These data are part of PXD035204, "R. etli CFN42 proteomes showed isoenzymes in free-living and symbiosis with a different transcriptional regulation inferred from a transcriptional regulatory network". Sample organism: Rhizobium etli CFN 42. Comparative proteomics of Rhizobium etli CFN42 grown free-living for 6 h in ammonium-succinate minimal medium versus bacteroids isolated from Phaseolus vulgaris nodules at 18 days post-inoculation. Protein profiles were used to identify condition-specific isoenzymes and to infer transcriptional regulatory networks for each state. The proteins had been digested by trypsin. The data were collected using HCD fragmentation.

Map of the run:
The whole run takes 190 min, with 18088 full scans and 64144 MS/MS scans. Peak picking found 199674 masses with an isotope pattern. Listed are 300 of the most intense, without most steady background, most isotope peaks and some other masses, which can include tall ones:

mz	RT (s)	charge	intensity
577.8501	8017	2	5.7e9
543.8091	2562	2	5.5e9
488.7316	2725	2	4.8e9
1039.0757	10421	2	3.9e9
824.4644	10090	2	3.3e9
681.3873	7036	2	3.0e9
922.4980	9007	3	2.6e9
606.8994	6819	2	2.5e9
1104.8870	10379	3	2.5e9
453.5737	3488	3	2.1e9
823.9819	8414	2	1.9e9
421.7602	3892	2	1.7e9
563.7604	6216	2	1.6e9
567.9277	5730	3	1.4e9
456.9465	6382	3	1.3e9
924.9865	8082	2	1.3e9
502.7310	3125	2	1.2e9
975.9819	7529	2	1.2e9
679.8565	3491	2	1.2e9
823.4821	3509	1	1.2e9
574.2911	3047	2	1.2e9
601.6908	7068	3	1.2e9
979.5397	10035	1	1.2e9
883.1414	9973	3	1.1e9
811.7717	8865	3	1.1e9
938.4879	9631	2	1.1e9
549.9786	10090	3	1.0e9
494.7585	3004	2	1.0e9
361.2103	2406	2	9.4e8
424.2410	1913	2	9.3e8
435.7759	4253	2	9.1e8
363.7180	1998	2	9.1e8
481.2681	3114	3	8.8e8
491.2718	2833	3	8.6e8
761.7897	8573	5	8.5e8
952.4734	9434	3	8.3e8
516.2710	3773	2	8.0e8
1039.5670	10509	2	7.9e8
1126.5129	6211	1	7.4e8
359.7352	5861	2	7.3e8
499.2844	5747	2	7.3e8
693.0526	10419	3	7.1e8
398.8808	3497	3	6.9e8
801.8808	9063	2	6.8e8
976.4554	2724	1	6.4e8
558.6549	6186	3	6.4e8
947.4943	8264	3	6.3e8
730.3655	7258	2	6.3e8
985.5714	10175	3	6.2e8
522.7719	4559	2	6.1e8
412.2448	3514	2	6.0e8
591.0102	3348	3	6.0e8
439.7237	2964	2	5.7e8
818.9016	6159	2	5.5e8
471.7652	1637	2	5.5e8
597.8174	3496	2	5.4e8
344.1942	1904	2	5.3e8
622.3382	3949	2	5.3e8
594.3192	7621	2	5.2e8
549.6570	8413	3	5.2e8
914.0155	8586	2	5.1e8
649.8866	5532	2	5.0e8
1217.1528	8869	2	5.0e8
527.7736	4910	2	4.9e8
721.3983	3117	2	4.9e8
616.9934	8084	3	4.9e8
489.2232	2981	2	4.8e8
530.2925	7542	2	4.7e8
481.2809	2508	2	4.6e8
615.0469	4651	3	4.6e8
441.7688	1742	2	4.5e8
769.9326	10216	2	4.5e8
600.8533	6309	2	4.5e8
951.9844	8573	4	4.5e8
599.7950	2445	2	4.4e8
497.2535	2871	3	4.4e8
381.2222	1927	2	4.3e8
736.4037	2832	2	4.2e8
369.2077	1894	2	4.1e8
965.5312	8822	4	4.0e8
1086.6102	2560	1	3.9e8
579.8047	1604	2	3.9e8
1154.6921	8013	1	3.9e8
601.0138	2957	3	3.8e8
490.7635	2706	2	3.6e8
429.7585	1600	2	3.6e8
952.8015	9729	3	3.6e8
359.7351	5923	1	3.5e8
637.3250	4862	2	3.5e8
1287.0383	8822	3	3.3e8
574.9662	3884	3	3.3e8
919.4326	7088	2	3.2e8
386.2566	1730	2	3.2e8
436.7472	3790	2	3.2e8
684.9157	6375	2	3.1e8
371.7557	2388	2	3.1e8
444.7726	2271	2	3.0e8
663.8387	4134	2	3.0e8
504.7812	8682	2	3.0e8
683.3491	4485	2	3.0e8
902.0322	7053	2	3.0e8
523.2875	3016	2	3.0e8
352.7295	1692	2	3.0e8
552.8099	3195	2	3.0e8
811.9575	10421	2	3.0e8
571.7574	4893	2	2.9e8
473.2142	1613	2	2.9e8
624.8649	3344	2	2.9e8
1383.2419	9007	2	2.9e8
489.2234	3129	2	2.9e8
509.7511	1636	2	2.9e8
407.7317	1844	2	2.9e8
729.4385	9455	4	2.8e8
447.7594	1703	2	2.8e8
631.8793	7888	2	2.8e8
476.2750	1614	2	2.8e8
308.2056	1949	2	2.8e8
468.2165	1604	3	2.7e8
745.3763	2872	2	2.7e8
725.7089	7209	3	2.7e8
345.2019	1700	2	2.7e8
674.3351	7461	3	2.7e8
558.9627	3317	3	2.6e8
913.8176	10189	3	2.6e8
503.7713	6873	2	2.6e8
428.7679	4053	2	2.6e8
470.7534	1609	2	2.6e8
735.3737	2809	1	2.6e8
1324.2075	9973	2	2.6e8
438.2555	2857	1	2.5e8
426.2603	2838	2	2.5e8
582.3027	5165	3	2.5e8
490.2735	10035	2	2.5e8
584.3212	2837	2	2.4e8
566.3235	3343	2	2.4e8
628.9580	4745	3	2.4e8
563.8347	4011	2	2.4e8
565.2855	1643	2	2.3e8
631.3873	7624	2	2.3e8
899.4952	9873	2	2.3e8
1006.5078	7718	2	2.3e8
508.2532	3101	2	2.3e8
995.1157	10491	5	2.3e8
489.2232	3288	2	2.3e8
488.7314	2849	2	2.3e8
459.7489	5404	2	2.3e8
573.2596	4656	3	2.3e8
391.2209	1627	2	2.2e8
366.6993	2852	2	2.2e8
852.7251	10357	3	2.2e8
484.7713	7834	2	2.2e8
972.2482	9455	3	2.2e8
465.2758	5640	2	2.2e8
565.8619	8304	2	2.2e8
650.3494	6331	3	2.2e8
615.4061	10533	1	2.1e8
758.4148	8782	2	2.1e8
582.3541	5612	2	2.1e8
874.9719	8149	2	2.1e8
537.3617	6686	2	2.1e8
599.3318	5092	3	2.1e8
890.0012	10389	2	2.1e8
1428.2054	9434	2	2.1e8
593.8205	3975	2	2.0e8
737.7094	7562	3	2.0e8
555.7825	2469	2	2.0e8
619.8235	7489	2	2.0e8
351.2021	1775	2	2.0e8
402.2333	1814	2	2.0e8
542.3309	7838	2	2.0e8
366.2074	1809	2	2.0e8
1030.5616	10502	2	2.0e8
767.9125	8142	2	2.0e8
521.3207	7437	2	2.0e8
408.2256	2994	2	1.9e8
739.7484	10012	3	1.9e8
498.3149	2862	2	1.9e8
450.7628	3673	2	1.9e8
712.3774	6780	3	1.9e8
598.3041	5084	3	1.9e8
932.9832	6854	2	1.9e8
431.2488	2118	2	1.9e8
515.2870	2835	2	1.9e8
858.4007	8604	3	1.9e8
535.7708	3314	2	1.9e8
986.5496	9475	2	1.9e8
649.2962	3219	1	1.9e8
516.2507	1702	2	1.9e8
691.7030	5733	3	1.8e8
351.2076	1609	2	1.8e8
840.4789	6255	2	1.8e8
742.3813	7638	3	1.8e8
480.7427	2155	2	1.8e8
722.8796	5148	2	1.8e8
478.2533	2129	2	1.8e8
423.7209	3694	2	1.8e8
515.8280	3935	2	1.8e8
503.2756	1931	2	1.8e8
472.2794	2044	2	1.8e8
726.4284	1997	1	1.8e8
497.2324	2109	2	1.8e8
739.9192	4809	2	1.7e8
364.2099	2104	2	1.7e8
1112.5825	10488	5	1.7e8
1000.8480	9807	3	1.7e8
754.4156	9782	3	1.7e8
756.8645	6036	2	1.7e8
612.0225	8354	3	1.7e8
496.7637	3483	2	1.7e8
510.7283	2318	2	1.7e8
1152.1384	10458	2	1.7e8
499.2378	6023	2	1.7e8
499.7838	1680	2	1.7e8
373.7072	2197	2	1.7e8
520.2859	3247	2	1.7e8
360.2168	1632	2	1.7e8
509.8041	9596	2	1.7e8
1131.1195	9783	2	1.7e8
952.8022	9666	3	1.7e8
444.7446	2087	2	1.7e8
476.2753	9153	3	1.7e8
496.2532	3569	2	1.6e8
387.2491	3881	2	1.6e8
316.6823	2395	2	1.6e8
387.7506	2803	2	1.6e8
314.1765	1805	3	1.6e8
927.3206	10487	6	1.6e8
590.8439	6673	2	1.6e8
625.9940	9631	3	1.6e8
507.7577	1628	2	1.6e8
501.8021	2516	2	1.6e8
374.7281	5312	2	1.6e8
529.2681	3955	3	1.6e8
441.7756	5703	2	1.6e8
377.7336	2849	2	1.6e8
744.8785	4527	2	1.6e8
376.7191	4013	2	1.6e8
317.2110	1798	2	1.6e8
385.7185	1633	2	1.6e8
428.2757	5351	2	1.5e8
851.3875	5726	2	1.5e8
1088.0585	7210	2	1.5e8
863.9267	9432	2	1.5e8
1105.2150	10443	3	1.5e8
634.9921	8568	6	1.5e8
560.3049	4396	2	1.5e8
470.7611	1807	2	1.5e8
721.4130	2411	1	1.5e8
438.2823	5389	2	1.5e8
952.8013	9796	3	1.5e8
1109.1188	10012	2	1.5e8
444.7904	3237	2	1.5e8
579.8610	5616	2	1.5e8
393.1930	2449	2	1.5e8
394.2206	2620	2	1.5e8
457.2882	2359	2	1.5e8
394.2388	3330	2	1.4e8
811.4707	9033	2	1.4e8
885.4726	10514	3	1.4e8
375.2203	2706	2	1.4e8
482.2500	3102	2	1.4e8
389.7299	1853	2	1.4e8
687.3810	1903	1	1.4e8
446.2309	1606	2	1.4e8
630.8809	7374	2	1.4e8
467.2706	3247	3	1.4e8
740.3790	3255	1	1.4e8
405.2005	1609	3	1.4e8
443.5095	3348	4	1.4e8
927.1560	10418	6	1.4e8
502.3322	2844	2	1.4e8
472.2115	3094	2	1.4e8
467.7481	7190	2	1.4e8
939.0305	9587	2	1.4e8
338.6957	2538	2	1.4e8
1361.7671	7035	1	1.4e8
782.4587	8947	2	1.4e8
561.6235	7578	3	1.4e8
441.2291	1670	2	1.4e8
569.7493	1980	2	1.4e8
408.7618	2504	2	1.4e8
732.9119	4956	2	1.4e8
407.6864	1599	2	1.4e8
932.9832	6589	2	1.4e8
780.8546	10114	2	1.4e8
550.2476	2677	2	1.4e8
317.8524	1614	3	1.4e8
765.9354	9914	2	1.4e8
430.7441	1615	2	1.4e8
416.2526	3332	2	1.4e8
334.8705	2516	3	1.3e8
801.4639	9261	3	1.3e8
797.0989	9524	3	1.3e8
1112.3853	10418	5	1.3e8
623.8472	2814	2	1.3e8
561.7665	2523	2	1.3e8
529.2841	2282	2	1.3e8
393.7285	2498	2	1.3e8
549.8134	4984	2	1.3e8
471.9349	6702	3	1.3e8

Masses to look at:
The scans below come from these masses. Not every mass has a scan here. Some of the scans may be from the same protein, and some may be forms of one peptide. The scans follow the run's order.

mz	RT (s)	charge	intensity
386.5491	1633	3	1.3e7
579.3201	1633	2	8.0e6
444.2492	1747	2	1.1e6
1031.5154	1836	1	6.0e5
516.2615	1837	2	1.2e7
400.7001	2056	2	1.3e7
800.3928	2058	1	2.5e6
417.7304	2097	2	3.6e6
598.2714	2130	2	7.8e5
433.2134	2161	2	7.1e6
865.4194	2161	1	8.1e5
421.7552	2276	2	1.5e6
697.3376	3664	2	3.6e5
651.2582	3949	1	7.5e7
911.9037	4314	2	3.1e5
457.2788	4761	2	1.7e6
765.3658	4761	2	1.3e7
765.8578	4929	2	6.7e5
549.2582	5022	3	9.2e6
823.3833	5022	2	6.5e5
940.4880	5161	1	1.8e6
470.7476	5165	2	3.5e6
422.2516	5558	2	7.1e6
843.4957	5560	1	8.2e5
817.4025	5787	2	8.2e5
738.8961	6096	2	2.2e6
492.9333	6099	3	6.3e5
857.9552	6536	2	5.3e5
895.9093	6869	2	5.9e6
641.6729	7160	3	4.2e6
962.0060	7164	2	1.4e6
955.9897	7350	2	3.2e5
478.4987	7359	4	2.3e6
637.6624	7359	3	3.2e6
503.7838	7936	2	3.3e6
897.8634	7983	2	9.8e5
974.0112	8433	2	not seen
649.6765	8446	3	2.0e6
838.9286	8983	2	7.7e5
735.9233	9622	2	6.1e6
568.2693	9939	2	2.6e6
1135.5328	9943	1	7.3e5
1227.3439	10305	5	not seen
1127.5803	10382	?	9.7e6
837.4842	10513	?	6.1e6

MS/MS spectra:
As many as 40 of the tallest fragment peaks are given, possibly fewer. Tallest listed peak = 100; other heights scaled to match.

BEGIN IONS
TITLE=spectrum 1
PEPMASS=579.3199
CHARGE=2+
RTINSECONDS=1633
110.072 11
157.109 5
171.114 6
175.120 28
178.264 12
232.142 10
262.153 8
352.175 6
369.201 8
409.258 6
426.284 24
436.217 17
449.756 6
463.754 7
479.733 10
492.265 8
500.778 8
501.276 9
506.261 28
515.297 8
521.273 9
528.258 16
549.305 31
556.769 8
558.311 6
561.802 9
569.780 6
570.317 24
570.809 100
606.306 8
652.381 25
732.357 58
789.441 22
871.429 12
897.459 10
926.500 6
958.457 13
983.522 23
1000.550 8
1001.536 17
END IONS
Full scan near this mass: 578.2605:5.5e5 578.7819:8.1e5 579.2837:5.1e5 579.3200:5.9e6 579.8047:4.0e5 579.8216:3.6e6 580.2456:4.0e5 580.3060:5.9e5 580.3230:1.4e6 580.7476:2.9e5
Top hit: VGLRPEHHGR (near certain)
From: Dipeptide ABC transporter, ATP-binding protein (dppFch1, Q2KC82)
Peak annotations: 110.072 (imm. H), 157.109 (y(1)-H2O), 171.114 (internal GL), 175.120 (y(1)), 232.142 (y(2)), 352.175 (y(3)-NH3), 369.201 (y(3)), 409.258 (b(4)-NH3), 426.284 (b(4)), 436.217 (y(7)-NH3²⁺), 463.754 (b(8)²⁺), 492.265 (b(9)²⁺), 501.276 (y(8)²⁺), 506.261 (y(4)), 521.273 (y(9)-NH3²⁺), 570.317 (parent-H2O²⁺), 570.809 (parent-NH3²⁺), 652.381 (b(6)), 732.357 (y(6)), 789.441 (b(7)), 871.429 (y(7)-NH3), 926.500 (b(8)), 983.522 (b(9)), 1001.536 (y(8))

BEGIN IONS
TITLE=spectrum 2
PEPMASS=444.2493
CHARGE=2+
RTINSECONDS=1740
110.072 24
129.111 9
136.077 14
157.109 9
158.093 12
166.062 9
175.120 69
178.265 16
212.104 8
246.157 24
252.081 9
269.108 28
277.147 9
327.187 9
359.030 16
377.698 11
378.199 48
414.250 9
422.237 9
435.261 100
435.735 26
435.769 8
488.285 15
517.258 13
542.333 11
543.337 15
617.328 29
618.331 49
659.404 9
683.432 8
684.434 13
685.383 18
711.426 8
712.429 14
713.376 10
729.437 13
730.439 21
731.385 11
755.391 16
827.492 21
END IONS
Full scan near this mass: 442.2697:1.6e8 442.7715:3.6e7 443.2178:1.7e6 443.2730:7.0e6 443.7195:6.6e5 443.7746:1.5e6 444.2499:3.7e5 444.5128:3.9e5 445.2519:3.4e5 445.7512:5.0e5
Top hit: RAGMTPVR (toss-up)
From: Peptidase T (pepT, Q2K0P5), if the peptide is right
Peak annotations: 157.109 (y(1)-H2O), 158.093 (y(1)-NH3), 175.120 (y(1)), 435.735 (parent-NH3²⁺), 517.258 (b(5)), 685.383 (a(7)), 713.376 (b(7)), 731.385 (y(7))

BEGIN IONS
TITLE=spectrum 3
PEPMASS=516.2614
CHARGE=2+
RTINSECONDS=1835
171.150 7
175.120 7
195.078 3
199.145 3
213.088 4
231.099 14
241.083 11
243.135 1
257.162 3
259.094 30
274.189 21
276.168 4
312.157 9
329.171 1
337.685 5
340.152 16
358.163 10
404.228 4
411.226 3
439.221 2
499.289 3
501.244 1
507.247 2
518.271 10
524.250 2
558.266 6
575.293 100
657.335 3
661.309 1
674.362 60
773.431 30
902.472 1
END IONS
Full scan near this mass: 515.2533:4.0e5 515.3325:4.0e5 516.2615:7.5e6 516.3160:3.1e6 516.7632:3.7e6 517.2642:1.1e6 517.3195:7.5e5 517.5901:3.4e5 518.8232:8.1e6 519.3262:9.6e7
Top hit: EEVVGNQTR (near certain)
From: Protein RecA (recA, Q2K7T3)
Peak annotations: 171.150 (internal VV-CO), 175.120 (y(1)), 199.145 (internal VV), 231.099 (a(2)), 241.083 (b(2)-H2O), 259.094 (b(2)), 276.168 (y(2)), 329.171 (y(6)-NH3²⁺), 337.685 (y(6)²⁺), 340.152 (b(3)-H2O), 358.163 (b(3)), 404.228 (y(3)), 439.221 (b(4)-H2O), 501.244 (y(4)-NH3), 518.271 (y(4)), 558.266 (y(5)-NH3), 575.293 (y(5)), 657.335 (y(6)-NH3), 674.362 (y(6)), 773.431 (y(7)), 902.472 (y(8))

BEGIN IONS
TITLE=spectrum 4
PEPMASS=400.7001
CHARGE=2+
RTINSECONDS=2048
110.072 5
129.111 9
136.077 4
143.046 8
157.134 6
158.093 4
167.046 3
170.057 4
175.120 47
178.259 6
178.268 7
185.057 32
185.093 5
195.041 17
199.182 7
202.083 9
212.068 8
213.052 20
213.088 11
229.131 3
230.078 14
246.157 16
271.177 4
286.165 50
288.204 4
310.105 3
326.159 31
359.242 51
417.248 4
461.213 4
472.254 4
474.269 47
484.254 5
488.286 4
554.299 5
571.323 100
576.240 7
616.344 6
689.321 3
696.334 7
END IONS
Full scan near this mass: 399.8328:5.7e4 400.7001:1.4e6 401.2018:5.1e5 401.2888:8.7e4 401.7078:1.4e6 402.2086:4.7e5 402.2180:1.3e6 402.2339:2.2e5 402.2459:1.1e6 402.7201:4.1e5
Top hit: DNPDLAR (very likely)
From: Protein RecA (recA, Q2K7T3)
Peak annotations: 158.093 (y(1)-NH3), 175.120 (y(1)), 185.093 (internal PD-CO), 202.083 (a(2)), 212.068 (b(2)-H2O), 213.052 (b(2)-NH3), 213.088 (internal PD), 229.131 (y(2)-NH3), 230.078 (b(2)), 246.157 (y(2)), 286.165 (y(5)²⁺), 310.105 (b(3)-NH3), 359.242 (y(3)), 474.269 (y(4)), 554.299 (y(5)-NH3), 571.323 (y(5))

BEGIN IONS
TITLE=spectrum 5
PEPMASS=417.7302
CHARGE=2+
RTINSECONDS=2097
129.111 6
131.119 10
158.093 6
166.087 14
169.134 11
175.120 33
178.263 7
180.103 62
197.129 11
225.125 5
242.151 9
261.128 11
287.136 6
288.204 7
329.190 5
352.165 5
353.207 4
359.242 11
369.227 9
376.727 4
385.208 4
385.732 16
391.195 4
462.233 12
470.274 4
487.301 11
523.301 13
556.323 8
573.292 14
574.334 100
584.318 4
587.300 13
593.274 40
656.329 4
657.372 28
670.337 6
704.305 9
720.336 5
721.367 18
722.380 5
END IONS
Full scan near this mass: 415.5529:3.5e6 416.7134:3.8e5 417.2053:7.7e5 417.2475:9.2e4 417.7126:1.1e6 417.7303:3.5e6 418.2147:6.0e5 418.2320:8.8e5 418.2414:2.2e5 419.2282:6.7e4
Top hit: LM[Oxidation]SQALR (near certain)
From: Protein RecA (recA, Q2K7T3)
Peak annotations: 158.093 (y(1)-NH3), 175.120 (y(1)), 197.129 (b(2)-CH4SO), 261.128 (b(2)), 287.136 (internal SQA), 288.204 (y(2)), 359.242 (y(3)), 385.732 (parent-CH4SO²⁺), 470.274 (y(4)-NH3), 487.301 (y(4)), 556.323 (y(5)-H2O), 574.334 (y(5)), 657.372 (y(6)-CH4SO), 721.367 (y(6))

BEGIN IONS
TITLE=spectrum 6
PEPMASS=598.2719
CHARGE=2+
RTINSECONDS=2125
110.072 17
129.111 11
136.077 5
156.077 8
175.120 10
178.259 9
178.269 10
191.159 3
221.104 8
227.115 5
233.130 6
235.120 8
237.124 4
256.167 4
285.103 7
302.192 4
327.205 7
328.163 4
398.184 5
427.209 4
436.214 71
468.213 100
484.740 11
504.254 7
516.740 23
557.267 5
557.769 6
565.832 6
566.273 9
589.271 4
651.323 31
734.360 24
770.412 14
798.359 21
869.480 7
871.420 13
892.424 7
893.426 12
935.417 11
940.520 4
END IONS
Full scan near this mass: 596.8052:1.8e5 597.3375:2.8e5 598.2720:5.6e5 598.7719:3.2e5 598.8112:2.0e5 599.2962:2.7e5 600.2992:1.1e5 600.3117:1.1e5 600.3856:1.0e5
Top hit: YPHM[Oxidation]FSGGQR (near certain)
From: Dipeptide ABC transporter, ATP-binding protein (dppFch1, Q2KC82)
Peak annotations: 110.072 (imm. H), 136.077 (imm. Y), 175.120 (y(1)), 233.130 (a(2)), 235.120 (internal PH), 285.103 (internal HM[Oxidation]), 398.184 (b(3)), 436.214 (y(8)-CH4SO²⁺), 468.213 (y(8)²⁺), 484.740 (y(9)-CH4SO²⁺), 504.254 (y(5)), 516.740 (y(9)²⁺), 566.273 (parent-CH4SO²⁺), 589.271 (parent-H2O²⁺), 651.323 (y(6)), 734.360 (y(7)-CH4SO), 798.359 (y(7)), 871.420 (y(8)-CH4SO), 935.417 (y(8))

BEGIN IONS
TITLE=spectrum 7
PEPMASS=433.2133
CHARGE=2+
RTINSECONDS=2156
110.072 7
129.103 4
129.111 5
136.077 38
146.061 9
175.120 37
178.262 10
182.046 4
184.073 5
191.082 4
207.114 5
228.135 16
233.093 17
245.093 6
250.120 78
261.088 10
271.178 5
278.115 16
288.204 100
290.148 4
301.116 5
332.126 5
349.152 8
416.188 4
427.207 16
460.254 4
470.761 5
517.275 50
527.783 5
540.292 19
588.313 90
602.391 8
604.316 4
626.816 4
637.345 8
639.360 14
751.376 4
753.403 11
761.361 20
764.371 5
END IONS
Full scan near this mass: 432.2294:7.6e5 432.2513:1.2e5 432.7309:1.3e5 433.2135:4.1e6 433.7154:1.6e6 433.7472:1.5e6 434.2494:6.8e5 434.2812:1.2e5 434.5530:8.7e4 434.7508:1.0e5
Top hit: NYAGGDIR (near certain)
From: Peptidase T (pepT, Q2K0P5)
Peak annotations: 136.077 (imm. Y), 175.120 (y(1)), 250.120 (a(2)), 261.088 (b(2)-NH3), 271.178 (y(2)-NH3), 278.115 (b(2)), 288.204 (y(2)), 301.116 (internal AGGD), 332.126 (b(3)-NH3), 349.152 (b(3)), 460.254 (y(4)), 517.275 (y(5)), 588.313 (y(6)), 751.376 (y(7))
Probably co-isolated: LNVIHDR (2+, m/z 433.75): 228.135 (b(2)), 290.148 (y(2)), 427.207 (y(3)), 540.292 (y(4)), 639.360 (y(5)), 753.403 (y(6))

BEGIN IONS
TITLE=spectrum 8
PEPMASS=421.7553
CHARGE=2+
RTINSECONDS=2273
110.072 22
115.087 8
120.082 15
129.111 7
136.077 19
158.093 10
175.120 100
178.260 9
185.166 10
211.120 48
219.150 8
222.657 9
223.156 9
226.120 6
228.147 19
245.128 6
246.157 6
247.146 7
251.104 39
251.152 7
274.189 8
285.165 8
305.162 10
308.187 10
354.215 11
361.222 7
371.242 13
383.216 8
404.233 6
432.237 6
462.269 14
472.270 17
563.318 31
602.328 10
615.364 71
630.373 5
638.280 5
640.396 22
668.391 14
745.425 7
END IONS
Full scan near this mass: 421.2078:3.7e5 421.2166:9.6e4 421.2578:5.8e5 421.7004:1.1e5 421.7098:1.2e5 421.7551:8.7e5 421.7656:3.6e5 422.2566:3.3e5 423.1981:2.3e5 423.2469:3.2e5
Top hit: ARPFPVR (toss-up)
From: Phospholipase D (cls, Q2K0M3), if the peptide is right
Peak annotations: 120.082 (imm. F), 158.093 (y(1)-NH3), 175.120 (y(1)), 211.120 (b(2)-NH3), 228.147 (b(2)), 245.128 (internal PF), 274.189 (y(2)), 285.165 (b(5)²⁺), 308.187 (y(5)²⁺), 354.215 (y(3)-NH3), 371.242 (y(3)), 472.270 (b(4)), 615.364 (y(5)), 640.396 (a(6)), 668.391 (b(6))

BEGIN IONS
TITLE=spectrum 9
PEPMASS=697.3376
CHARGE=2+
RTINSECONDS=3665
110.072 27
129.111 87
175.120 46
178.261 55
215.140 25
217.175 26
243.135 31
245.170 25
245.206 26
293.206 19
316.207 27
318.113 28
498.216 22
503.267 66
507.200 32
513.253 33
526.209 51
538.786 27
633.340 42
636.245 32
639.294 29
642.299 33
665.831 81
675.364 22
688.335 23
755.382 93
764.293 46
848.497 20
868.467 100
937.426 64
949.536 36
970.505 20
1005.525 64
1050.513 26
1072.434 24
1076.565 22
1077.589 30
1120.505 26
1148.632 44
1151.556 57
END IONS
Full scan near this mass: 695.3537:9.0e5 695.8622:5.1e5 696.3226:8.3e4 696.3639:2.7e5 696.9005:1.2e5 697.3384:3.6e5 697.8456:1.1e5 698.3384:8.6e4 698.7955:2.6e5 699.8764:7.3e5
Top hit: DAMAHLIESHGGR (near certain)
From: Adenylate cyclase protein (cyaJ, Q2K6F4)
Peak annotations: 110.072 (imm. H), 175.120 (y(1)), 215.140 (internal IE-CO), 243.135 (internal IE), 318.113 (b(3)), 498.216 (a(5)), 503.267 (y(9)²⁺), 513.253 (y(5)), 526.209 (b(5)), 538.786 (y(10)²⁺), 639.294 (b(6)), 642.299 (y(6)), 688.335 (parent-H2O²⁺), 755.382 (y(7)), 868.467 (y(8)), 1005.525 (y(9)), 1076.565 (y(10))

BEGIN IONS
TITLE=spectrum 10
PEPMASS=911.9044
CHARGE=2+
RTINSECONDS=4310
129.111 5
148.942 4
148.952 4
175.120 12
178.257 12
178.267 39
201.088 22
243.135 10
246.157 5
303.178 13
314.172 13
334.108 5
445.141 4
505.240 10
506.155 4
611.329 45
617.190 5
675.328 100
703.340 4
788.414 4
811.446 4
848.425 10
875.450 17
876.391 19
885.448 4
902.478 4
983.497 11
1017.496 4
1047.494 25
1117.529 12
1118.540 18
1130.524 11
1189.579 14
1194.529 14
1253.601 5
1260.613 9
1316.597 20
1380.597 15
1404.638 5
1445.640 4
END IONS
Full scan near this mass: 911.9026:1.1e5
Top hit: AEIEGEM[Oxidation]GDSLPGM[Oxidation]QAR (near certain)
From: Protein RecA (recA, Q2K7T3)
Peak annotations: 175.120 (y(1)), 201.088 (b(2)), 243.135 (internal EI), 246.157 (y(2)), 314.172 (b(3)), 334.108 (internal GEM[Oxidation]), 611.329 (y(6)-CH4SO), 675.328 (y(6)), 788.414 (y(7)), 811.446 (y(8)-CH4SO), 875.450 (y(8)), 876.391 (y(16)²⁺), 983.497 (y(10)-CH4SO), 1047.494 (y(10)), 1130.524 (y(11)-CH4SO), 1194.529 (y(11)), 1316.597 (y(13)-CH4SO), 1380.597 (y(13)), 1445.640 (y(14)-CH4SO)

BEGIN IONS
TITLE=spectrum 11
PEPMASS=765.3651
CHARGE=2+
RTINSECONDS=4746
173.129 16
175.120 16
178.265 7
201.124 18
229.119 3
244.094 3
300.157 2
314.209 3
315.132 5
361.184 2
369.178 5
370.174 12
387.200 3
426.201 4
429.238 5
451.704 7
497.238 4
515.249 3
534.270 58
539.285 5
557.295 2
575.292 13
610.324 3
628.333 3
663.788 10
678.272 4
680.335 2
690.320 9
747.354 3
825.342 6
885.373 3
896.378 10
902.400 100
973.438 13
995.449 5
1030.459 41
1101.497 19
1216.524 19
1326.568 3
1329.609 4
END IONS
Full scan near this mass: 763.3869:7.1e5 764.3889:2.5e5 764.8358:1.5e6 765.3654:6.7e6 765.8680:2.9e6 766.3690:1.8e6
Top hit: SLLDAGAPDDSANQR (near certain)
From: Glycine--tRNA ligase alpha subunit (glyQ, Q2KBU4)
Peak annotations: 173.129 (a(2)), 175.120 (y(1)), 201.124 (b(2)), 229.119 (internal LD), 244.094 (internal DAG), 300.157 (internal LDA), 314.209 (b(3)), 315.132 (internal DAGA), 429.238 (b(4)), 451.704 (y(8)²⁺), 539.285 (b(6)-H2O), 557.295 (b(6)), 575.292 (y(5)), 610.324 (b(7)-H2O), 628.333 (b(7)), 690.320 (y(6)), 885.373 (y(8)-NH3), 902.400 (y(8)), 973.438 (y(9)), 1030.459 (y(10)), 1101.497 (y(11)), 1216.524 (y(12)), 1329.609 (y(13))

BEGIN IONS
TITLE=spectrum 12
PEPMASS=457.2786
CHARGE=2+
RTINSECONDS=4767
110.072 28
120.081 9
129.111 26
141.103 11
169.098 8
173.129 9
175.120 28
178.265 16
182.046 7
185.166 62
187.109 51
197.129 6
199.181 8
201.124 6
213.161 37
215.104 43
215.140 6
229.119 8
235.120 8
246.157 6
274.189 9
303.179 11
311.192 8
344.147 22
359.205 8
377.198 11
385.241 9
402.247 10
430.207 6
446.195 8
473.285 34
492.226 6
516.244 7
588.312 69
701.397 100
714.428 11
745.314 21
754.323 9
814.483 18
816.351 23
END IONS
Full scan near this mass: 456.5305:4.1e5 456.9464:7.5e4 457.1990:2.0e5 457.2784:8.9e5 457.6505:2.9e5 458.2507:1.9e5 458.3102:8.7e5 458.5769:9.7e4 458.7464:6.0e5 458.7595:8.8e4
Top hit: VLIDAVGAR (near certain)
From: Phospholipase D (cls, Q2K0M3)
Peak annotations: 175.120 (y(1)), 185.166 (a(2)), 201.124 (internal ID-CO), 213.161 (b(2)), 229.119 (internal ID), 246.157 (y(2)), 303.179 (y(3)), 402.247 (y(4)), 473.285 (y(5)), 588.312 (y(6)), 701.397 (y(7)), 814.483 (y(8))

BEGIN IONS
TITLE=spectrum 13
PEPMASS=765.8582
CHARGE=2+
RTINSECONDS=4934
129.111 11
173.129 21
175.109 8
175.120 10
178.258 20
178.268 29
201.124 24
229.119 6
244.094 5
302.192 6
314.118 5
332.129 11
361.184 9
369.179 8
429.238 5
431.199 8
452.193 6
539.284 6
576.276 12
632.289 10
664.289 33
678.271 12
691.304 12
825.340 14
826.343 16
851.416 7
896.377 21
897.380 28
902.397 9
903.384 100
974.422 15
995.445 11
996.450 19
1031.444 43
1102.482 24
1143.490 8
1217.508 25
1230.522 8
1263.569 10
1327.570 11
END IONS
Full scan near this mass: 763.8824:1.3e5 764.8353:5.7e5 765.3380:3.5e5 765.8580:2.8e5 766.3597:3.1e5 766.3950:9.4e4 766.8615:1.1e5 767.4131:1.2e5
Relative to scan 11, this peptide measures about 0.99 Da heavier. Recurring here: scan 11's b(2), b(4) and y(1). Moved by the same mass, divided by the ion's charge: scan 11's y(5) to 576.276, y(6) to 691.304, y(8) to 903.384, y(8)²⁺ to 452.193, y(9) to 974.422.
Top hit: SLLDAGAPDDSANQ[Deamidated]R (likely); alternatively SLLDAGAPDDSAN[Deamidated]QR (long shot)
Too few site-determining ions to place the modification firmly.
From: Glycine--tRNA ligase alpha subunit (glyQ, Q2KBU4)
Peak annotations (best match): 173.129 (a(2)), 175.120 (y(1)), 201.124 (b(2)), 229.119 (internal LD), 244.094 (internal NQ[Deamidated]), 429.238 (b(4)), 452.193 (y(8)²⁺), 539.284 (b(6)-H2O), 576.276 (y(5)), 691.304 (y(6)), 903.384 (y(8)), 974.422 (y(9)), 1031.444 (y(10)), 1102.482 (y(11)), 1217.508 (y(12))

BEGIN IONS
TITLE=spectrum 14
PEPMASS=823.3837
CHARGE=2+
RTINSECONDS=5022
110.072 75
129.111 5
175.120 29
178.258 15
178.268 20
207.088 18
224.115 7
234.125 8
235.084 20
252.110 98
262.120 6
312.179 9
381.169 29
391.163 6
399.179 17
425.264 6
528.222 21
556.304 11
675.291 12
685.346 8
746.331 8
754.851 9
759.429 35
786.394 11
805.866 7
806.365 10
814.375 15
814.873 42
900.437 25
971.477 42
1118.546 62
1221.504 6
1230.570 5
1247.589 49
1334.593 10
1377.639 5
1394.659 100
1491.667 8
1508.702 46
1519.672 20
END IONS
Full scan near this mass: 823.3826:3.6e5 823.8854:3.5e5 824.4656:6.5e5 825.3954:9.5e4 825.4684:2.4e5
Top hit: HNFEFANTEMLHR (near certain)
From: Glycine--tRNA ligase alpha subunit (glyQ, Q2KBU4)
Peak annotations: 110.072 (imm. H), 175.120 (y(1)), 224.115 (a(2)), 234.125 (internal NF-CO), 235.084 (b(2)-NH3), 252.110 (b(2)), 262.120 (internal NF), 312.179 (y(2)), 381.169 (b(3)-H2O), 391.163 (internal NFE), 399.179 (b(3)), 425.264 (y(3)), 528.222 (b(4)), 556.304 (y(4)), 675.291 (b(5)), 685.346 (y(5)), 746.331 (b(6)), 754.851 (y(12)²⁺), 786.394 (y(6)), 814.375 (parent-H2O²⁺), 814.873 (parent-NH3²⁺), 900.437 (y(7)), 971.477 (y(8)), 1118.546 (y(9)), 1221.504 (b(10)), 1230.570 (y(10)-NH3), 1247.589 (y(10)), 1334.593 (b(11)), 1377.639 (y(11)-NH3), 1394.659 (y(11)), 1491.667 (y(12)-NH3), 1508.702 (y(12))

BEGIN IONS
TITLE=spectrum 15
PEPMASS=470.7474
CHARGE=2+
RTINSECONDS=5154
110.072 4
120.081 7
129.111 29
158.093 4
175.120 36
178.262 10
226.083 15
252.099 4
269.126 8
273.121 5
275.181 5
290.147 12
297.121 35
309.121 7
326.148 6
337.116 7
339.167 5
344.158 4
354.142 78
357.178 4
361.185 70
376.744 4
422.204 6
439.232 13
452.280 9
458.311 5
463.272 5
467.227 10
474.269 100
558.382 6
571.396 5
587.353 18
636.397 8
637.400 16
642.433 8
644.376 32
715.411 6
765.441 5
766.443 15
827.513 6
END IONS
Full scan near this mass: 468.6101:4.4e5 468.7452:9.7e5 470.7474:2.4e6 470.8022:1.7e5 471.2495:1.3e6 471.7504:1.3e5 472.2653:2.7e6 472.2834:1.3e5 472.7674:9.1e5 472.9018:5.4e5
Top hit: [Gln->pyro-Glu]-QNAGLIADR (near certain)
From: Protein RecA (recA, Q2K7T3)
Peak annotations: 158.093 (y(1)-NH3), 175.120 (y(1)), 226.083 (b(2)), 269.126 (a(3)), 273.121 (y(2)-NH3), 290.147 (y(2)), 297.121 (b(3)), 326.148 (a(4)), 337.116 (b(4)-NH3), 344.158 (y(3)-NH3), 354.142 (b(4)), 361.185 (y(3)), 439.232 (a(5)), 467.227 (b(5)), 474.269 (y(4)), 587.353 (y(5)), 644.376 (y(6)), 715.411 (y(7))

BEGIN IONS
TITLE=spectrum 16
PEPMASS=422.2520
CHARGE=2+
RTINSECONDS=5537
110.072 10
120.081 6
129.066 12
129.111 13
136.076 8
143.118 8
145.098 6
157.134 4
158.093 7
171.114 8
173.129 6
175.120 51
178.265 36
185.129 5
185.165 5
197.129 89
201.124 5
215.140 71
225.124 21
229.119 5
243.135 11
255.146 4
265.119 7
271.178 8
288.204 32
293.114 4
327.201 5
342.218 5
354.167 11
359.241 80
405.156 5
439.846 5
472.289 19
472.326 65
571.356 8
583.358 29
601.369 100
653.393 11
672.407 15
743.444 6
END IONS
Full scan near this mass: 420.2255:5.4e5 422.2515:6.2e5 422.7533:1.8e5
Top hit: EIELALR (near certain)
From: Protein RecA (recA, Q2K7T3)
Peak annotations: 157.134 (internal LA-CO), 158.093 (y(1)-NH3), 175.120 (y(1)), 185.129 (internal LA), 215.140 (a(2)), 225.124 (b(2)-H2O), 243.135 (b(2)), 271.178 (y(2)-NH3), 288.204 (y(2)), 342.218 (y(3)-NH3), 354.167 (b(3)-H2O), 359.241 (y(3)), 472.326 (y(4)), 583.358 (y(5)-H2O), 601.369 (y(5))

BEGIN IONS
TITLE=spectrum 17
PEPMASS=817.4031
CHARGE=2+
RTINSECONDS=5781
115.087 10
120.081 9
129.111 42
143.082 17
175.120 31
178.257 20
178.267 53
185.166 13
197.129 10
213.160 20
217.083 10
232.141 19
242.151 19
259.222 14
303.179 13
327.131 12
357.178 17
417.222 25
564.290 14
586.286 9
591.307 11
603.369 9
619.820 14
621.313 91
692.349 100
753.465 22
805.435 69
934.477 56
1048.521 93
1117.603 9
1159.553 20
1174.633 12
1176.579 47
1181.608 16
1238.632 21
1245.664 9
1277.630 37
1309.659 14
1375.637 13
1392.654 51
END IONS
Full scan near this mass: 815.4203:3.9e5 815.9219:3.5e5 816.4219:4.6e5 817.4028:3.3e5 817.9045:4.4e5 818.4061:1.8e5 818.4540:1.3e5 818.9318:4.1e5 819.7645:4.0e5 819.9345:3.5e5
Top hit: AAVDTQNELAGFNAGR (near certain)
From: Adenylate cyclase protein (cyaJ, Q2K6F4)
Peak annotations: 115.087 (a(2)), 120.081 (imm. F), 143.082 (b(2)), 175.120 (y(1)), 217.083 (internal DT), 232.141 (y(2)), 242.151 (b(3)), 303.179 (y(3)), 357.178 (b(4)), 417.222 (y(4)), 564.290 (y(5)), 586.286 (b(6)), 621.313 (y(6)), 692.349 (y(7)), 805.435 (y(8)), 934.477 (y(9)), 1048.521 (y(10)), 1159.553 (y(11)-NH3), 1176.579 (y(11)), 1277.630 (y(12)), 1375.637 (y(13)-NH3), 1392.654 (y(13))

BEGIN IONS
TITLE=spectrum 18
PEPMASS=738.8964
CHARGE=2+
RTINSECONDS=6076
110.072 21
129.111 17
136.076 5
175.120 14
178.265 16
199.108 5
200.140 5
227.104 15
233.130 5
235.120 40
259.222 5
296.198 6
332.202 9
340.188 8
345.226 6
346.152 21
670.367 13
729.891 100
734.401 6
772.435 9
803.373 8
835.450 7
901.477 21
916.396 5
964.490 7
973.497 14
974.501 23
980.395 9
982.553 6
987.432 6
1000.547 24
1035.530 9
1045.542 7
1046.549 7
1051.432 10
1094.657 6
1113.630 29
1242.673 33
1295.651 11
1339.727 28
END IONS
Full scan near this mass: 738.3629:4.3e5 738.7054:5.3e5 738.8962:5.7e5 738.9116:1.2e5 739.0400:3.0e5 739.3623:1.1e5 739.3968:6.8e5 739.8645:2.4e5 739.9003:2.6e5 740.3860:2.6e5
Top hit: HPEIVENALEAVR (near certain)
From: Peptidase T (pepT, Q2K0P5)
Peak annotations: 110.072 (imm. H), 175.120 (y(1)), 199.108 (internal PE-CO), 227.104 (internal PE), 235.120 (b(2)), 340.188 (internal PEI), 345.226 (y(3)), 346.152 (b(3)-H2O), 670.367 (y(12)²⁺), 729.891 (parent-H2O²⁺), 772.435 (y(7)), 901.477 (y(8)), 1000.547 (y(9)), 1113.630 (y(10)), 1242.673 (y(11)), 1339.727 (y(12))

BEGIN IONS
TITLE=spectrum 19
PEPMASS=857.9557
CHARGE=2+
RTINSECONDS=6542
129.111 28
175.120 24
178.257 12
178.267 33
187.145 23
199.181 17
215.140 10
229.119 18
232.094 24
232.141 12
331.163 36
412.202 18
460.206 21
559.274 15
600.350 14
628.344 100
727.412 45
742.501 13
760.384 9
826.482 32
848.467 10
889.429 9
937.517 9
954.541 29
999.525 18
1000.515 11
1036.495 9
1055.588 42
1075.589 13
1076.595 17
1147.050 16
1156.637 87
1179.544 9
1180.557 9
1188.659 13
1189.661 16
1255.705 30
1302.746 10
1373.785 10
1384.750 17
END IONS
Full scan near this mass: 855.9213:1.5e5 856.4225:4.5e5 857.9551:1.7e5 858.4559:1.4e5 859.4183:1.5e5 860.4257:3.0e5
Top hit: no confident match

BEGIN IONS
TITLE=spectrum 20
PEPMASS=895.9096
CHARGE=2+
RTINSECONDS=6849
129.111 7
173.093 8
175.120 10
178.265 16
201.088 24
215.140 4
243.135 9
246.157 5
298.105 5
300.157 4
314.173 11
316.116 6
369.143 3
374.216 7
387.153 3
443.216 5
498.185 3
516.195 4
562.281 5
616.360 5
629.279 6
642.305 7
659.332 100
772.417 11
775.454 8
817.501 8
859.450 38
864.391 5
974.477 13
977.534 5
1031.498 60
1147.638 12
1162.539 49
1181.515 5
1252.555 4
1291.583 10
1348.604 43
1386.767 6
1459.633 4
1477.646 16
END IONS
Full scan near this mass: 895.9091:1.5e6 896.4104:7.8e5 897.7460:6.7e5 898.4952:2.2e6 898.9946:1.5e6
Relative to scan 10, the neutral mass is about 31.99 Da lighter. Shared peaks include scan 10's b(2), b(3), y(1) and y(2). Shifted by that mass: that scan's y(11) to 1162.539, y(13) to 1348.604.
Top hit: AEIEGEMGDSLPGMQAR (near certain)
From: Protein RecA (recA, Q2K7T3)
Peak annotations: 173.093 (a(2)), 175.120 (y(1)), 201.088 (b(2)), 215.140 (internal EI-CO), 243.135 (internal EI), 246.157 (y(2)), 298.105 (internal EGE-H2O), 300.157 (internal IEG), 314.173 (b(3)), 316.116 (internal EGE), 374.216 (y(3)), 443.216 (b(4)), 562.281 (y(5)), 629.279 (b(6)), 642.305 (y(6)-NH3), 659.332 (y(6)), 772.417 (y(7)), 859.450 (y(8)), 974.477 (y(9)), 1031.498 (y(10)), 1162.539 (y(11)), 1291.583 (y(12)), 1348.604 (y(13)), 1459.633 (y(14)-H2O), 1477.646 (y(14))

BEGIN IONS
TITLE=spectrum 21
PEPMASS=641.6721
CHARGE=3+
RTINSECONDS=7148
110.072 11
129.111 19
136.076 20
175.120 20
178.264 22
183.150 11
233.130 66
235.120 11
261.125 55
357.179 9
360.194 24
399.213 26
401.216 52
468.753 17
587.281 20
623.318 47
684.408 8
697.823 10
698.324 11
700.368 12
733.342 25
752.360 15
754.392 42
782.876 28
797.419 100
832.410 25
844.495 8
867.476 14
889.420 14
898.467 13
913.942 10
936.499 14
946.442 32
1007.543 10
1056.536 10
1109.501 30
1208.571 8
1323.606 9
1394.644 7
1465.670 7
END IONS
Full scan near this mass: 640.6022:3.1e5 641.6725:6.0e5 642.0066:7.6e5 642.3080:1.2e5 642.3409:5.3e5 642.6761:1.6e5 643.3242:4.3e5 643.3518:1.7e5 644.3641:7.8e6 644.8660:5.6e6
Top hit: HPYTAALLSATPIADPER (near certain)
From: Dipeptide ABC transporter, ATP-binding protein (dppFch1, Q2KC82)
Peak annotations: 110.072 (imm. H), 136.076 (imm. Y), 175.120 (y(1)), 233.130 (internal PY-CO), 235.120 (b(2)), 261.125 (internal PY), 357.179 (internal SATP), 399.213 (y(7)²⁺), 401.216 (y(3)), 468.753 (b(9)-H2O²⁺), 587.281 (y(5)), 700.368 (y(6)), 754.392 (b(7)), 797.419 (y(7)), 867.476 (b(8)), 898.467 (y(8)), 936.499 (b(9)-H2O), 1007.543 (b(10)-H2O), 1056.536 (y(10))

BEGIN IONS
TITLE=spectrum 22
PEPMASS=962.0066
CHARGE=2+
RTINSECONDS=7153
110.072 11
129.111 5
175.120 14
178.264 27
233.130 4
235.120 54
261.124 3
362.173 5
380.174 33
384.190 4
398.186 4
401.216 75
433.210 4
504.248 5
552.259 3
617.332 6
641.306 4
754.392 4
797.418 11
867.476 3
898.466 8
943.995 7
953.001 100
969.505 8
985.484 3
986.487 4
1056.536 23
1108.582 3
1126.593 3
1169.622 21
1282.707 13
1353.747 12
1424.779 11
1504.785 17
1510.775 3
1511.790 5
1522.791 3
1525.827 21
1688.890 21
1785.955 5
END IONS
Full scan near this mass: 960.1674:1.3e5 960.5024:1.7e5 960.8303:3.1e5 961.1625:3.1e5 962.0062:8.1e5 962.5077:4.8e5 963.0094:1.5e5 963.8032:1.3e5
The same neutral mass as scan 21, in a different charge state and at about the same time. The peaks in common include that scan's b(2), b(7), b(8), y(1), y(3), y(7), y(8) and y(10).
Top hit: HPYTAALLSATPIADPER (near certain)
From: Dipeptide ABC transporter, ATP-binding protein (dppFch1, Q2KC82)
Peak annotations: 110.072 (imm. H), 175.120 (y(1)), 233.130 (internal PY-CO), 235.120 (b(2)), 261.124 (internal PY), 362.173 (internal PYT), 380.174 (b(3)-H2O), 384.190 (y(3)-NH3), 398.186 (b(3)), 401.216 (y(3)), 433.210 (internal PYTA), 504.248 (internal PYTAA), 552.259 (b(5)-H2O), 617.332 (internal PYTAAL), 641.306 (b(6)), 754.392 (b(7)), 797.418 (y(7)), 867.476 (b(8)), 898.466 (y(8)), 953.001 (parent-H2O²⁺), 969.505 (y(9)), 1056.536 (y(10)), 1108.582 (b(11)-H2O), 1126.593 (b(11)), 1169.622 (y(11)), 1282.707 (y(12)), 1353.747 (y(13)), 1424.779 (y(14)), 1504.785 (b(15)-H2O), 1522.791 (b(15)), 1525.827 (y(15)), 1688.890 (y(16)), 1785.955 (y(17))

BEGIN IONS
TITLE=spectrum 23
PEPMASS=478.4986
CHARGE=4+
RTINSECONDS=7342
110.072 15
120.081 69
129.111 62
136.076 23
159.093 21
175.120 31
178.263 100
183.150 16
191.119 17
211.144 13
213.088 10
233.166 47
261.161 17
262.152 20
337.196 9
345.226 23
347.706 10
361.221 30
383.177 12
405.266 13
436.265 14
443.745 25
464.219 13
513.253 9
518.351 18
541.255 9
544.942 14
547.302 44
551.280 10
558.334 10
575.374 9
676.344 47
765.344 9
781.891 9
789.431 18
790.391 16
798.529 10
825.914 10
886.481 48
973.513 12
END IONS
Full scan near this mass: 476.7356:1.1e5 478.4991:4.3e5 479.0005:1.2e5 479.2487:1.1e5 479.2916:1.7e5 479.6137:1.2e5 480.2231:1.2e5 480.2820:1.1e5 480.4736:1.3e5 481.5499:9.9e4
Top hit: IFAGGHAFHSPLEWVSR (near certain)
From: Peptidase T (pepT, Q2K0P5)
Peak annotations: 110.072 (imm. H), 120.081 (imm. F), 159.093 (imm. W), 175.120 (y(1)), 183.150 (internal PL-CO), 211.144 (internal PL), 233.166 (a(2)), 261.161 (b(2)), 262.152 (y(2)), 361.221 (y(3)), 443.745 (y(7)²⁺), 513.253 (b(10)²⁺), 547.302 (y(4)), 676.344 (y(5)), 789.431 (y(6)), 790.391 (y(14)²⁺), 825.914 (y(15)²⁺), 886.481 (y(7)), 973.513 (y(8))

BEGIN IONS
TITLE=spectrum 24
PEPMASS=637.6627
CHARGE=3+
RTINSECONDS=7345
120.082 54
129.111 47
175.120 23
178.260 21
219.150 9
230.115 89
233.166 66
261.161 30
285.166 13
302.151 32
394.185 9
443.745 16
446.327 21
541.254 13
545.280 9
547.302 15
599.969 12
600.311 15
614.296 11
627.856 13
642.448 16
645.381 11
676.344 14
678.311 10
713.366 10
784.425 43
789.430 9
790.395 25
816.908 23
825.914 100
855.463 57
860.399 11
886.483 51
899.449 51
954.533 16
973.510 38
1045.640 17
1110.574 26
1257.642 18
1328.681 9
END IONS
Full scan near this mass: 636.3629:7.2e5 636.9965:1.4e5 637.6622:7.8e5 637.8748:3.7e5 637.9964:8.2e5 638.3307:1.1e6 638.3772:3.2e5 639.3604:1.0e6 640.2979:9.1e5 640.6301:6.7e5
Same neutral mass as scan 23, in a different charge state and at about the same time. Shared peaks include that scan's y(4), y(5), y(6), y(7), y(7)²⁺, y(8), y(14)²⁺ and y(15)²⁺.
Top hit: IFAGGHAFHSPLEWVSR (near certain)
From: Peptidase T (pepT, Q2K0P5)
Peak annotations: 120.082 (imm. F), 175.120 (y(1)), 233.166 (a(2)), 261.161 (b(2)), 443.745 (y(7)²⁺), 547.302 (y(4)), 599.969 (y(16)³⁺), 676.344 (y(5)), 789.430 (y(6)), 790.395 (y(14)²⁺), 816.908 (y(15)-H2O²⁺), 825.914 (y(15)²⁺), 886.483 (y(7)), 899.449 (y(16)²⁺), 973.510 (y(8)), 1110.574 (y(9)), 1257.642 (y(10)), 1328.681 (y(11))

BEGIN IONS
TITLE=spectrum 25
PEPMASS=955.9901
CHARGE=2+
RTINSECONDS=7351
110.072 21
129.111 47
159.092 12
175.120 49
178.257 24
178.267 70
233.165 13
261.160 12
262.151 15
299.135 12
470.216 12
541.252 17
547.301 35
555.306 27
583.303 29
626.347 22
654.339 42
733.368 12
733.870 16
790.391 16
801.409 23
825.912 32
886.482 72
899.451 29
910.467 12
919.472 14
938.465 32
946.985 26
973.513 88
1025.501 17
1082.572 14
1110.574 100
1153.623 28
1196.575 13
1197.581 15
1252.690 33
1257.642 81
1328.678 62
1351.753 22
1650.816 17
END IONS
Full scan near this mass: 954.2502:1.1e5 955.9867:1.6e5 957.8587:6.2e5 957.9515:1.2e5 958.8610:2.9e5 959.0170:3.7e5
Same neutral mass as scan 23, at another charge and at about the same time. The peaks in common include that scan's b(2), y(1), y(2), y(4), y(7), y(8), y(14)²⁺ and y(15)²⁺.
Top hit: IFAGGHAFHSPLEWVSR (near certain)
From: Peptidase T (pepT, Q2K0P5)
Peak annotations: 110.072 (imm. H), 159.092 (imm. W), 175.120 (y(1)), 233.165 (a(2)), 261.160 (b(2)), 262.151 (y(2)), 547.301 (y(4)), 555.306 (a(6)), 583.303 (b(6)), 626.347 (a(7)), 654.339 (b(7)), 733.368 (y(12)²⁺), 733.870 (y(12)²⁺ 13C), 790.391 (y(14)²⁺), 801.409 (b(8)), 825.912 (y(15)²⁺), 886.482 (y(7)), 899.451 (y(16)²⁺), 910.467 (a(9)), 938.465 (b(9)), 946.985 (parent-H2O²⁺), 973.513 (y(8)), 1025.501 (b(10)), 1110.574 (y(9)), 1257.642 (y(10)), 1328.678 (y(11)), 1650.816 (y(15))

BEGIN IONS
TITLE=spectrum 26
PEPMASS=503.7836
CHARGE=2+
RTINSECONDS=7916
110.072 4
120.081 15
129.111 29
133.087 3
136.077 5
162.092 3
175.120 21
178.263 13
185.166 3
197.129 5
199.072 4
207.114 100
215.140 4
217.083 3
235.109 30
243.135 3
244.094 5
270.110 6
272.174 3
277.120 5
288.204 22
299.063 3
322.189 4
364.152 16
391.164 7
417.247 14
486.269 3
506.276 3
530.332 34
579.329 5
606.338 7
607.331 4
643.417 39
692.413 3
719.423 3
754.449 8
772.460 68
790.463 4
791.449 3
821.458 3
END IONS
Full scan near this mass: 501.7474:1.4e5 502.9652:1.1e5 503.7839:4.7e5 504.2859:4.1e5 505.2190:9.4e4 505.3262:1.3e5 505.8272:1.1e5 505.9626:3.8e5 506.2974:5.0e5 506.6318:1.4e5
Top hit: SFEILEIR (near certain)
From: Ribosome maturation factor RimM (rimM, Q2K381)
Peak annotations: 120.081 (imm. F), 175.120 (y(1)), 207.114 (a(2)), 215.140 (internal EI-CO), 235.109 (b(2)), 243.135 (internal EI), 277.120 (internal FE), 288.204 (y(2)), 364.152 (b(3)), 417.247 (y(3)), 530.332 (y(4)), 643.417 (y(5)), 754.449 (y(6)-H2O), 772.460 (y(6))

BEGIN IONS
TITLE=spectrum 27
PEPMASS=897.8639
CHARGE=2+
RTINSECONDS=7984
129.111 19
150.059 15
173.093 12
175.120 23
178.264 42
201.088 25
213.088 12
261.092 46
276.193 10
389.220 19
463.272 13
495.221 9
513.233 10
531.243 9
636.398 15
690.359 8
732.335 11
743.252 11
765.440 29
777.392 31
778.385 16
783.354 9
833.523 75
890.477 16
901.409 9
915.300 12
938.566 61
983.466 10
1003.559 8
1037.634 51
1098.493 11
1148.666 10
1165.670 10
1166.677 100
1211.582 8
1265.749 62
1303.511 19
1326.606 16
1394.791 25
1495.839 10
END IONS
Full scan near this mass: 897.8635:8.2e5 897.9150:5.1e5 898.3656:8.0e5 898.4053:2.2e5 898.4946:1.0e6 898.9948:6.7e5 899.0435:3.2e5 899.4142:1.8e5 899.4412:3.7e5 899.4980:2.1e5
Top hit: FLQN[Deamidated]GGPDADDGDAAAEM (toss-up)
From: Protein RecA (recA, Q2K7T3), if the peptide is right
Peak annotations: 150.059 (y(1)), 261.092 (y(2)-H2O), 389.220 (b(3)), 901.409 (b(9)), 1303.511 (b(13))

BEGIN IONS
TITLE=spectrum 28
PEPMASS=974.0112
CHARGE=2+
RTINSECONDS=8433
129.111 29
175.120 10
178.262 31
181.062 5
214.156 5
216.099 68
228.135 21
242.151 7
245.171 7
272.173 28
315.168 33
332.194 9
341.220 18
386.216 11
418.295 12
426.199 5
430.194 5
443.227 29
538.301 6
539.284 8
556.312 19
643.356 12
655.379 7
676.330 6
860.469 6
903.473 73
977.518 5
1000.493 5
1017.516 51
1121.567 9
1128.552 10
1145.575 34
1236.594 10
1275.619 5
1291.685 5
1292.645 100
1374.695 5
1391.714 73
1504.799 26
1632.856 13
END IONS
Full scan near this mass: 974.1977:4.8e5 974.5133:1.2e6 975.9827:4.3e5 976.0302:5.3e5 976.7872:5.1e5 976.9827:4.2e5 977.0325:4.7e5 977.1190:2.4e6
Top hit: SQVQIVFQNPYGSLNPR (near certain)
From: Dipeptide ABC transporter, ATP-binding protein (dppFch1, Q2KC82)
Peak annotations: 175.120 (y(1)), 214.156 (internal QI-CO), 216.099 (b(2)), 228.135 (internal QV), 242.151 (internal QI), 272.173 (y(2)), 315.168 (b(3)), 341.220 (internal VQI), 386.216 (y(3)), 426.199 (b(4)-NH3), 443.227 (b(4)), 538.301 (b(5)-H2O), 539.284 (b(5)-NH3), 556.312 (b(5)), 643.356 (y(6)), 655.379 (b(6)), 903.473 (y(8)), 1000.493 (y(9)-NH3), 1017.516 (y(9)), 1128.552 (y(10)-NH3), 1145.575 (y(10)), 1275.619 (y(11)-NH3), 1292.645 (y(11)), 1374.695 (y(12)-NH3), 1391.714 (y(12)), 1504.799 (y(13)), 1632.856 (y(14))

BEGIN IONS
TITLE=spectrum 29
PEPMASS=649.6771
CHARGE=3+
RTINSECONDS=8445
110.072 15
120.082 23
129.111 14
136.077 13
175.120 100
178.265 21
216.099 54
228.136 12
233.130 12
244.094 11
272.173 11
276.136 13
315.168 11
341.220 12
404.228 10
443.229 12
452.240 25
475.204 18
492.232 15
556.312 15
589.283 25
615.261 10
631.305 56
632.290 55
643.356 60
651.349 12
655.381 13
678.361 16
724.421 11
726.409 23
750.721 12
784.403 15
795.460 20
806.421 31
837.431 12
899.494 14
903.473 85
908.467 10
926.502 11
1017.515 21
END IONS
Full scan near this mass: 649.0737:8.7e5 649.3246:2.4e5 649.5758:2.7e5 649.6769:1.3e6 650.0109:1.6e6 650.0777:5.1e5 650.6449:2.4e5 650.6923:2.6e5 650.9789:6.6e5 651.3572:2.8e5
The same neutral mass as scan 28, in a different charge state and at about the same time. Shared peaks include that scan's b(4), b(5), b(6), y(1), y(2), y(6), y(8) and y(9).
Top hit: SQVQIVFQNPYGSLNPR (near certain)
From: Dipeptide ABC transporter, ATP-binding protein (dppFch1, Q2KC82)
Peak annotations: 120.082 (imm. F), 136.077 (imm. Y), 175.120 (y(1)), 216.099 (b(2)), 228.136 (internal QV), 272.173 (y(2)), 276.136 (internal FQ), 315.168 (b(3)), 341.220 (internal VQI), 443.229 (b(4)), 452.240 (y(8)²⁺), 556.312 (b(5)), 643.356 (y(6)), 655.381 (b(6)), 806.421 (y(7)), 903.473 (y(8)), 1017.515 (y(9))

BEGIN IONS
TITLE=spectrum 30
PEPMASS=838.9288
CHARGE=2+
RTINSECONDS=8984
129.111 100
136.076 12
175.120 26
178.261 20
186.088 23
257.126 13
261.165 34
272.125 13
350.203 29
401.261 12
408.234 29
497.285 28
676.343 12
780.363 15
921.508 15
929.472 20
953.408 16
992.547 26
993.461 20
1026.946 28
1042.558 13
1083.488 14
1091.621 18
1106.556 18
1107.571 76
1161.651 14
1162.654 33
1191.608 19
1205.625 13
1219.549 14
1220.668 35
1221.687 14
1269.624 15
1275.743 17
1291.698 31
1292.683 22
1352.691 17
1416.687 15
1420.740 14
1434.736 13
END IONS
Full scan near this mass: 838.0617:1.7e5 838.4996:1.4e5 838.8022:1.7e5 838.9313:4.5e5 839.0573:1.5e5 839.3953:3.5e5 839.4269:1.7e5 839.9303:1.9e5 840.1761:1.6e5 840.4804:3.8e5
Top hit: NAAEALN[Deamidated]GLELYIER (near certain)
From: Ribosome maturation factor RimM (rimM, Q2K381)
Peak annotations: 136.076 (imm. Y), 175.120 (y(1)), 186.088 (b(2)), 257.126 (b(3)), 272.125 (internal AAE), 992.547 (y(8)), 1107.571 (y(9)), 1220.668 (y(10)), 1291.698 (y(11)), 1420.740 (y(12))

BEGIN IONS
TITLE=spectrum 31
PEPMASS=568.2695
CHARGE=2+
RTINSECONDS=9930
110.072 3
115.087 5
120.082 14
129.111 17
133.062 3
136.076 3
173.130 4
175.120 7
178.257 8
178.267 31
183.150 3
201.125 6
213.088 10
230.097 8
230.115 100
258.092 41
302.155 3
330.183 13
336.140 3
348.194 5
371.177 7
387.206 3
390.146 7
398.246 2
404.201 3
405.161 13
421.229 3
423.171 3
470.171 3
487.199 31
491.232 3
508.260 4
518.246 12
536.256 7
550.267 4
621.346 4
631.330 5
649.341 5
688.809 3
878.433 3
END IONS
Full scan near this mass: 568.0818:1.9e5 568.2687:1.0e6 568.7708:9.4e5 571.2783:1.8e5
Top hit: LSFMGLPC[Carbamidomethyl]PN (near certain)
From: Peptidase T (pepT, Q2K0P5)
Peak annotations: 120.082 (imm. F), 133.062 (y(1)), 173.130 (a(2)), 201.125 (b(2)), 213.088 (y(2)-NH3), 230.097 (internal PC[Carbamidomethyl]-CO), 230.115 (y(2)), 258.092 (internal PC[Carbamidomethyl]), 302.155 (internal MGL), 330.183 (b(3)-H2O), 336.140 (internal FMG), 348.194 (b(3)), 371.177 (internal LPC[Carbamidomethyl]), 390.146 (y(3)), 423.171 (internal SFMG), 470.171 (y(4)-NH3), 487.199 (y(4)), 508.260 (a(5)), 518.246 (b(5)-H2O), 536.256 (b(5)), 621.346 (a(6)), 631.330 (b(6)-H2O), 649.341 (b(6))

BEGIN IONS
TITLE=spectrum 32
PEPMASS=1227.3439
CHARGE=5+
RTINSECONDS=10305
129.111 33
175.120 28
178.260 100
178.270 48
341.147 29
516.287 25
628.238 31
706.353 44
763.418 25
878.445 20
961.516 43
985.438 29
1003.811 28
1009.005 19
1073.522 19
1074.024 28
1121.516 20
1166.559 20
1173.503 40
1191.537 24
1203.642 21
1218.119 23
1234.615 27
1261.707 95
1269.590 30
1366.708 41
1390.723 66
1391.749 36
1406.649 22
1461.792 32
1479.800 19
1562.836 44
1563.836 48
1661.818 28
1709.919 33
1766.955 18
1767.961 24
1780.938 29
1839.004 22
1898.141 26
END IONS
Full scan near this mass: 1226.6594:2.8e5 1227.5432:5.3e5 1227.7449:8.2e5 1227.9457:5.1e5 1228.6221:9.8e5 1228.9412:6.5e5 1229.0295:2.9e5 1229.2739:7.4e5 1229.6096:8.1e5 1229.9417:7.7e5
Top hit: unassigned

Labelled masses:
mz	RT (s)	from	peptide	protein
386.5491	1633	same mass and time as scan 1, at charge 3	VGLRPEHHGR	dppFch1
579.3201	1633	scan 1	VGLRPEHHGR	dppFch1
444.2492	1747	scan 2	RAGMTPVR (uncertain)	pepT, if the peptide is right
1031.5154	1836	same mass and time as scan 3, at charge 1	EEVVGNQTR	recA
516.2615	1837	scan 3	EEVVGNQTR	recA
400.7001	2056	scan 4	DNPDLAR	recA
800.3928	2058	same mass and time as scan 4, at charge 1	DNPDLAR	recA
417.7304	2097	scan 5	LM[Oxidation]SQALR	recA
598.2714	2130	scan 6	YPHM[Oxidation]FSGGQR	dppFch1
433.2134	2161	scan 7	NYAGGDIR	pepT
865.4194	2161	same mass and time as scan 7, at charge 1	NYAGGDIR	pepT
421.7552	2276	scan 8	ARPFPVR (uncertain)	cls, if the peptide is right
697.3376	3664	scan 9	DAMAHLIESHGGR	cyaJ
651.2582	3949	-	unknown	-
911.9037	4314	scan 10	AEIEGEM[Oxidation]GDSLPGM[Oxidation]QAR	recA
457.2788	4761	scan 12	VLIDAVGAR	cls
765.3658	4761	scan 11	SLLDAGAPDDSANQR	glyQ
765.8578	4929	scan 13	SLLDAGAPDDSANQ[Deamidated]R (site uncertain)	glyQ
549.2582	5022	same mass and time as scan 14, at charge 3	HNFEFANTEMLHR	glyQ
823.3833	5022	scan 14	HNFEFANTEMLHR	glyQ
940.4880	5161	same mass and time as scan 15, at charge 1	[Gln->pyro-Glu]-QNAGLIADR	recA
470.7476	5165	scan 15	[Gln->pyro-Glu]-QNAGLIADR	recA
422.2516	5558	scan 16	EIELALR	recA
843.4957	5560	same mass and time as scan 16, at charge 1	EIELALR	recA
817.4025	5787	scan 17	AAVDTQNELAGFNAGR	cyaJ
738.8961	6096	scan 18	HPEIVENALEAVR	pepT
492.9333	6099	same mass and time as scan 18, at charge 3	HPEIVENALEAVR	pepT
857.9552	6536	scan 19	unknown	-
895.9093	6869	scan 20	AEIEGEMGDSLPGMQAR	recA
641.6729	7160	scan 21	HPYTAALLSATPIADPER	dppFch1
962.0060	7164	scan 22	HPYTAALLSATPIADPER	dppFch1
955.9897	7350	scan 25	IFAGGHAFHSPLEWVSR	pepT
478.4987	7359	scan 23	IFAGGHAFHSPLEWVSR	pepT
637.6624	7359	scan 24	IFAGGHAFHSPLEWVSR	pepT
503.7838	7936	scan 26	SFEILEIR	rimM
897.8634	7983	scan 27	FLQN[Deamidated]GGPDADDGDAAAEM (uncertain)	recA, if the peptide is right
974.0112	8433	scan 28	SQVQIVFQNPYGSLNPR	dppFch1
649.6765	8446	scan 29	SQVQIVFQNPYGSLNPR	dppFch1
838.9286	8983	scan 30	NAAEALN[Deamidated]GLELYIER	rimM
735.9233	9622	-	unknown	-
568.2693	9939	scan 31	LSFMGLPC[Carbamidomethyl]PN	pepT
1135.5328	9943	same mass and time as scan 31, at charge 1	LSFMGLPC[Carbamidomethyl]PN	pepT
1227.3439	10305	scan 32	unknown	-
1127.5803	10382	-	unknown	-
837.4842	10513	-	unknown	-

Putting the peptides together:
- Scans 1, 6, 21, 22, 28 and 29: 4 peptides of Dipeptide ABC transporter, ATP-binding protein (dppFch1, Q2KC82). These scans cover residues 88-104, 137-156 and 244-261 of its 317 residues.
- Scans 3, 4, 5, 10, 15, 16 and 20: 6 peptides of Protein RecA (recA, Q2K7T3). These scans cover residues 164-187, 246-254 and 322-344 of its 362 residues. Scan 27 may belong here too.
- Scans 7, 18, 23, 24, 25 and 31: 4 peptides of Peptidase T (pepT, Q2K0P5). These scans cover residues 98-105, 331-343 and 363-389 of its 410 residues. Scan 2 may belong here too.
- Scans 9 and 17: 2 peptides of Adenylate cyclase protein (cyaJ, Q2K6F4). These scans cover residues 39-51 and 73-88 of its 304 residues.
- Scans 11, 13 and 14: 2 peptides of Glycine--tRNA ligase alpha subunit (glyQ, Q2KBU4). These scans cover residues 215-227 and 238-252 of its 318 residues.
- Scans 26 and 30: 2 peptides of Ribosome maturation factor RimM (rimM, Q2K381). These scans cover residues 48-55 and 72-86 of its 188 residues.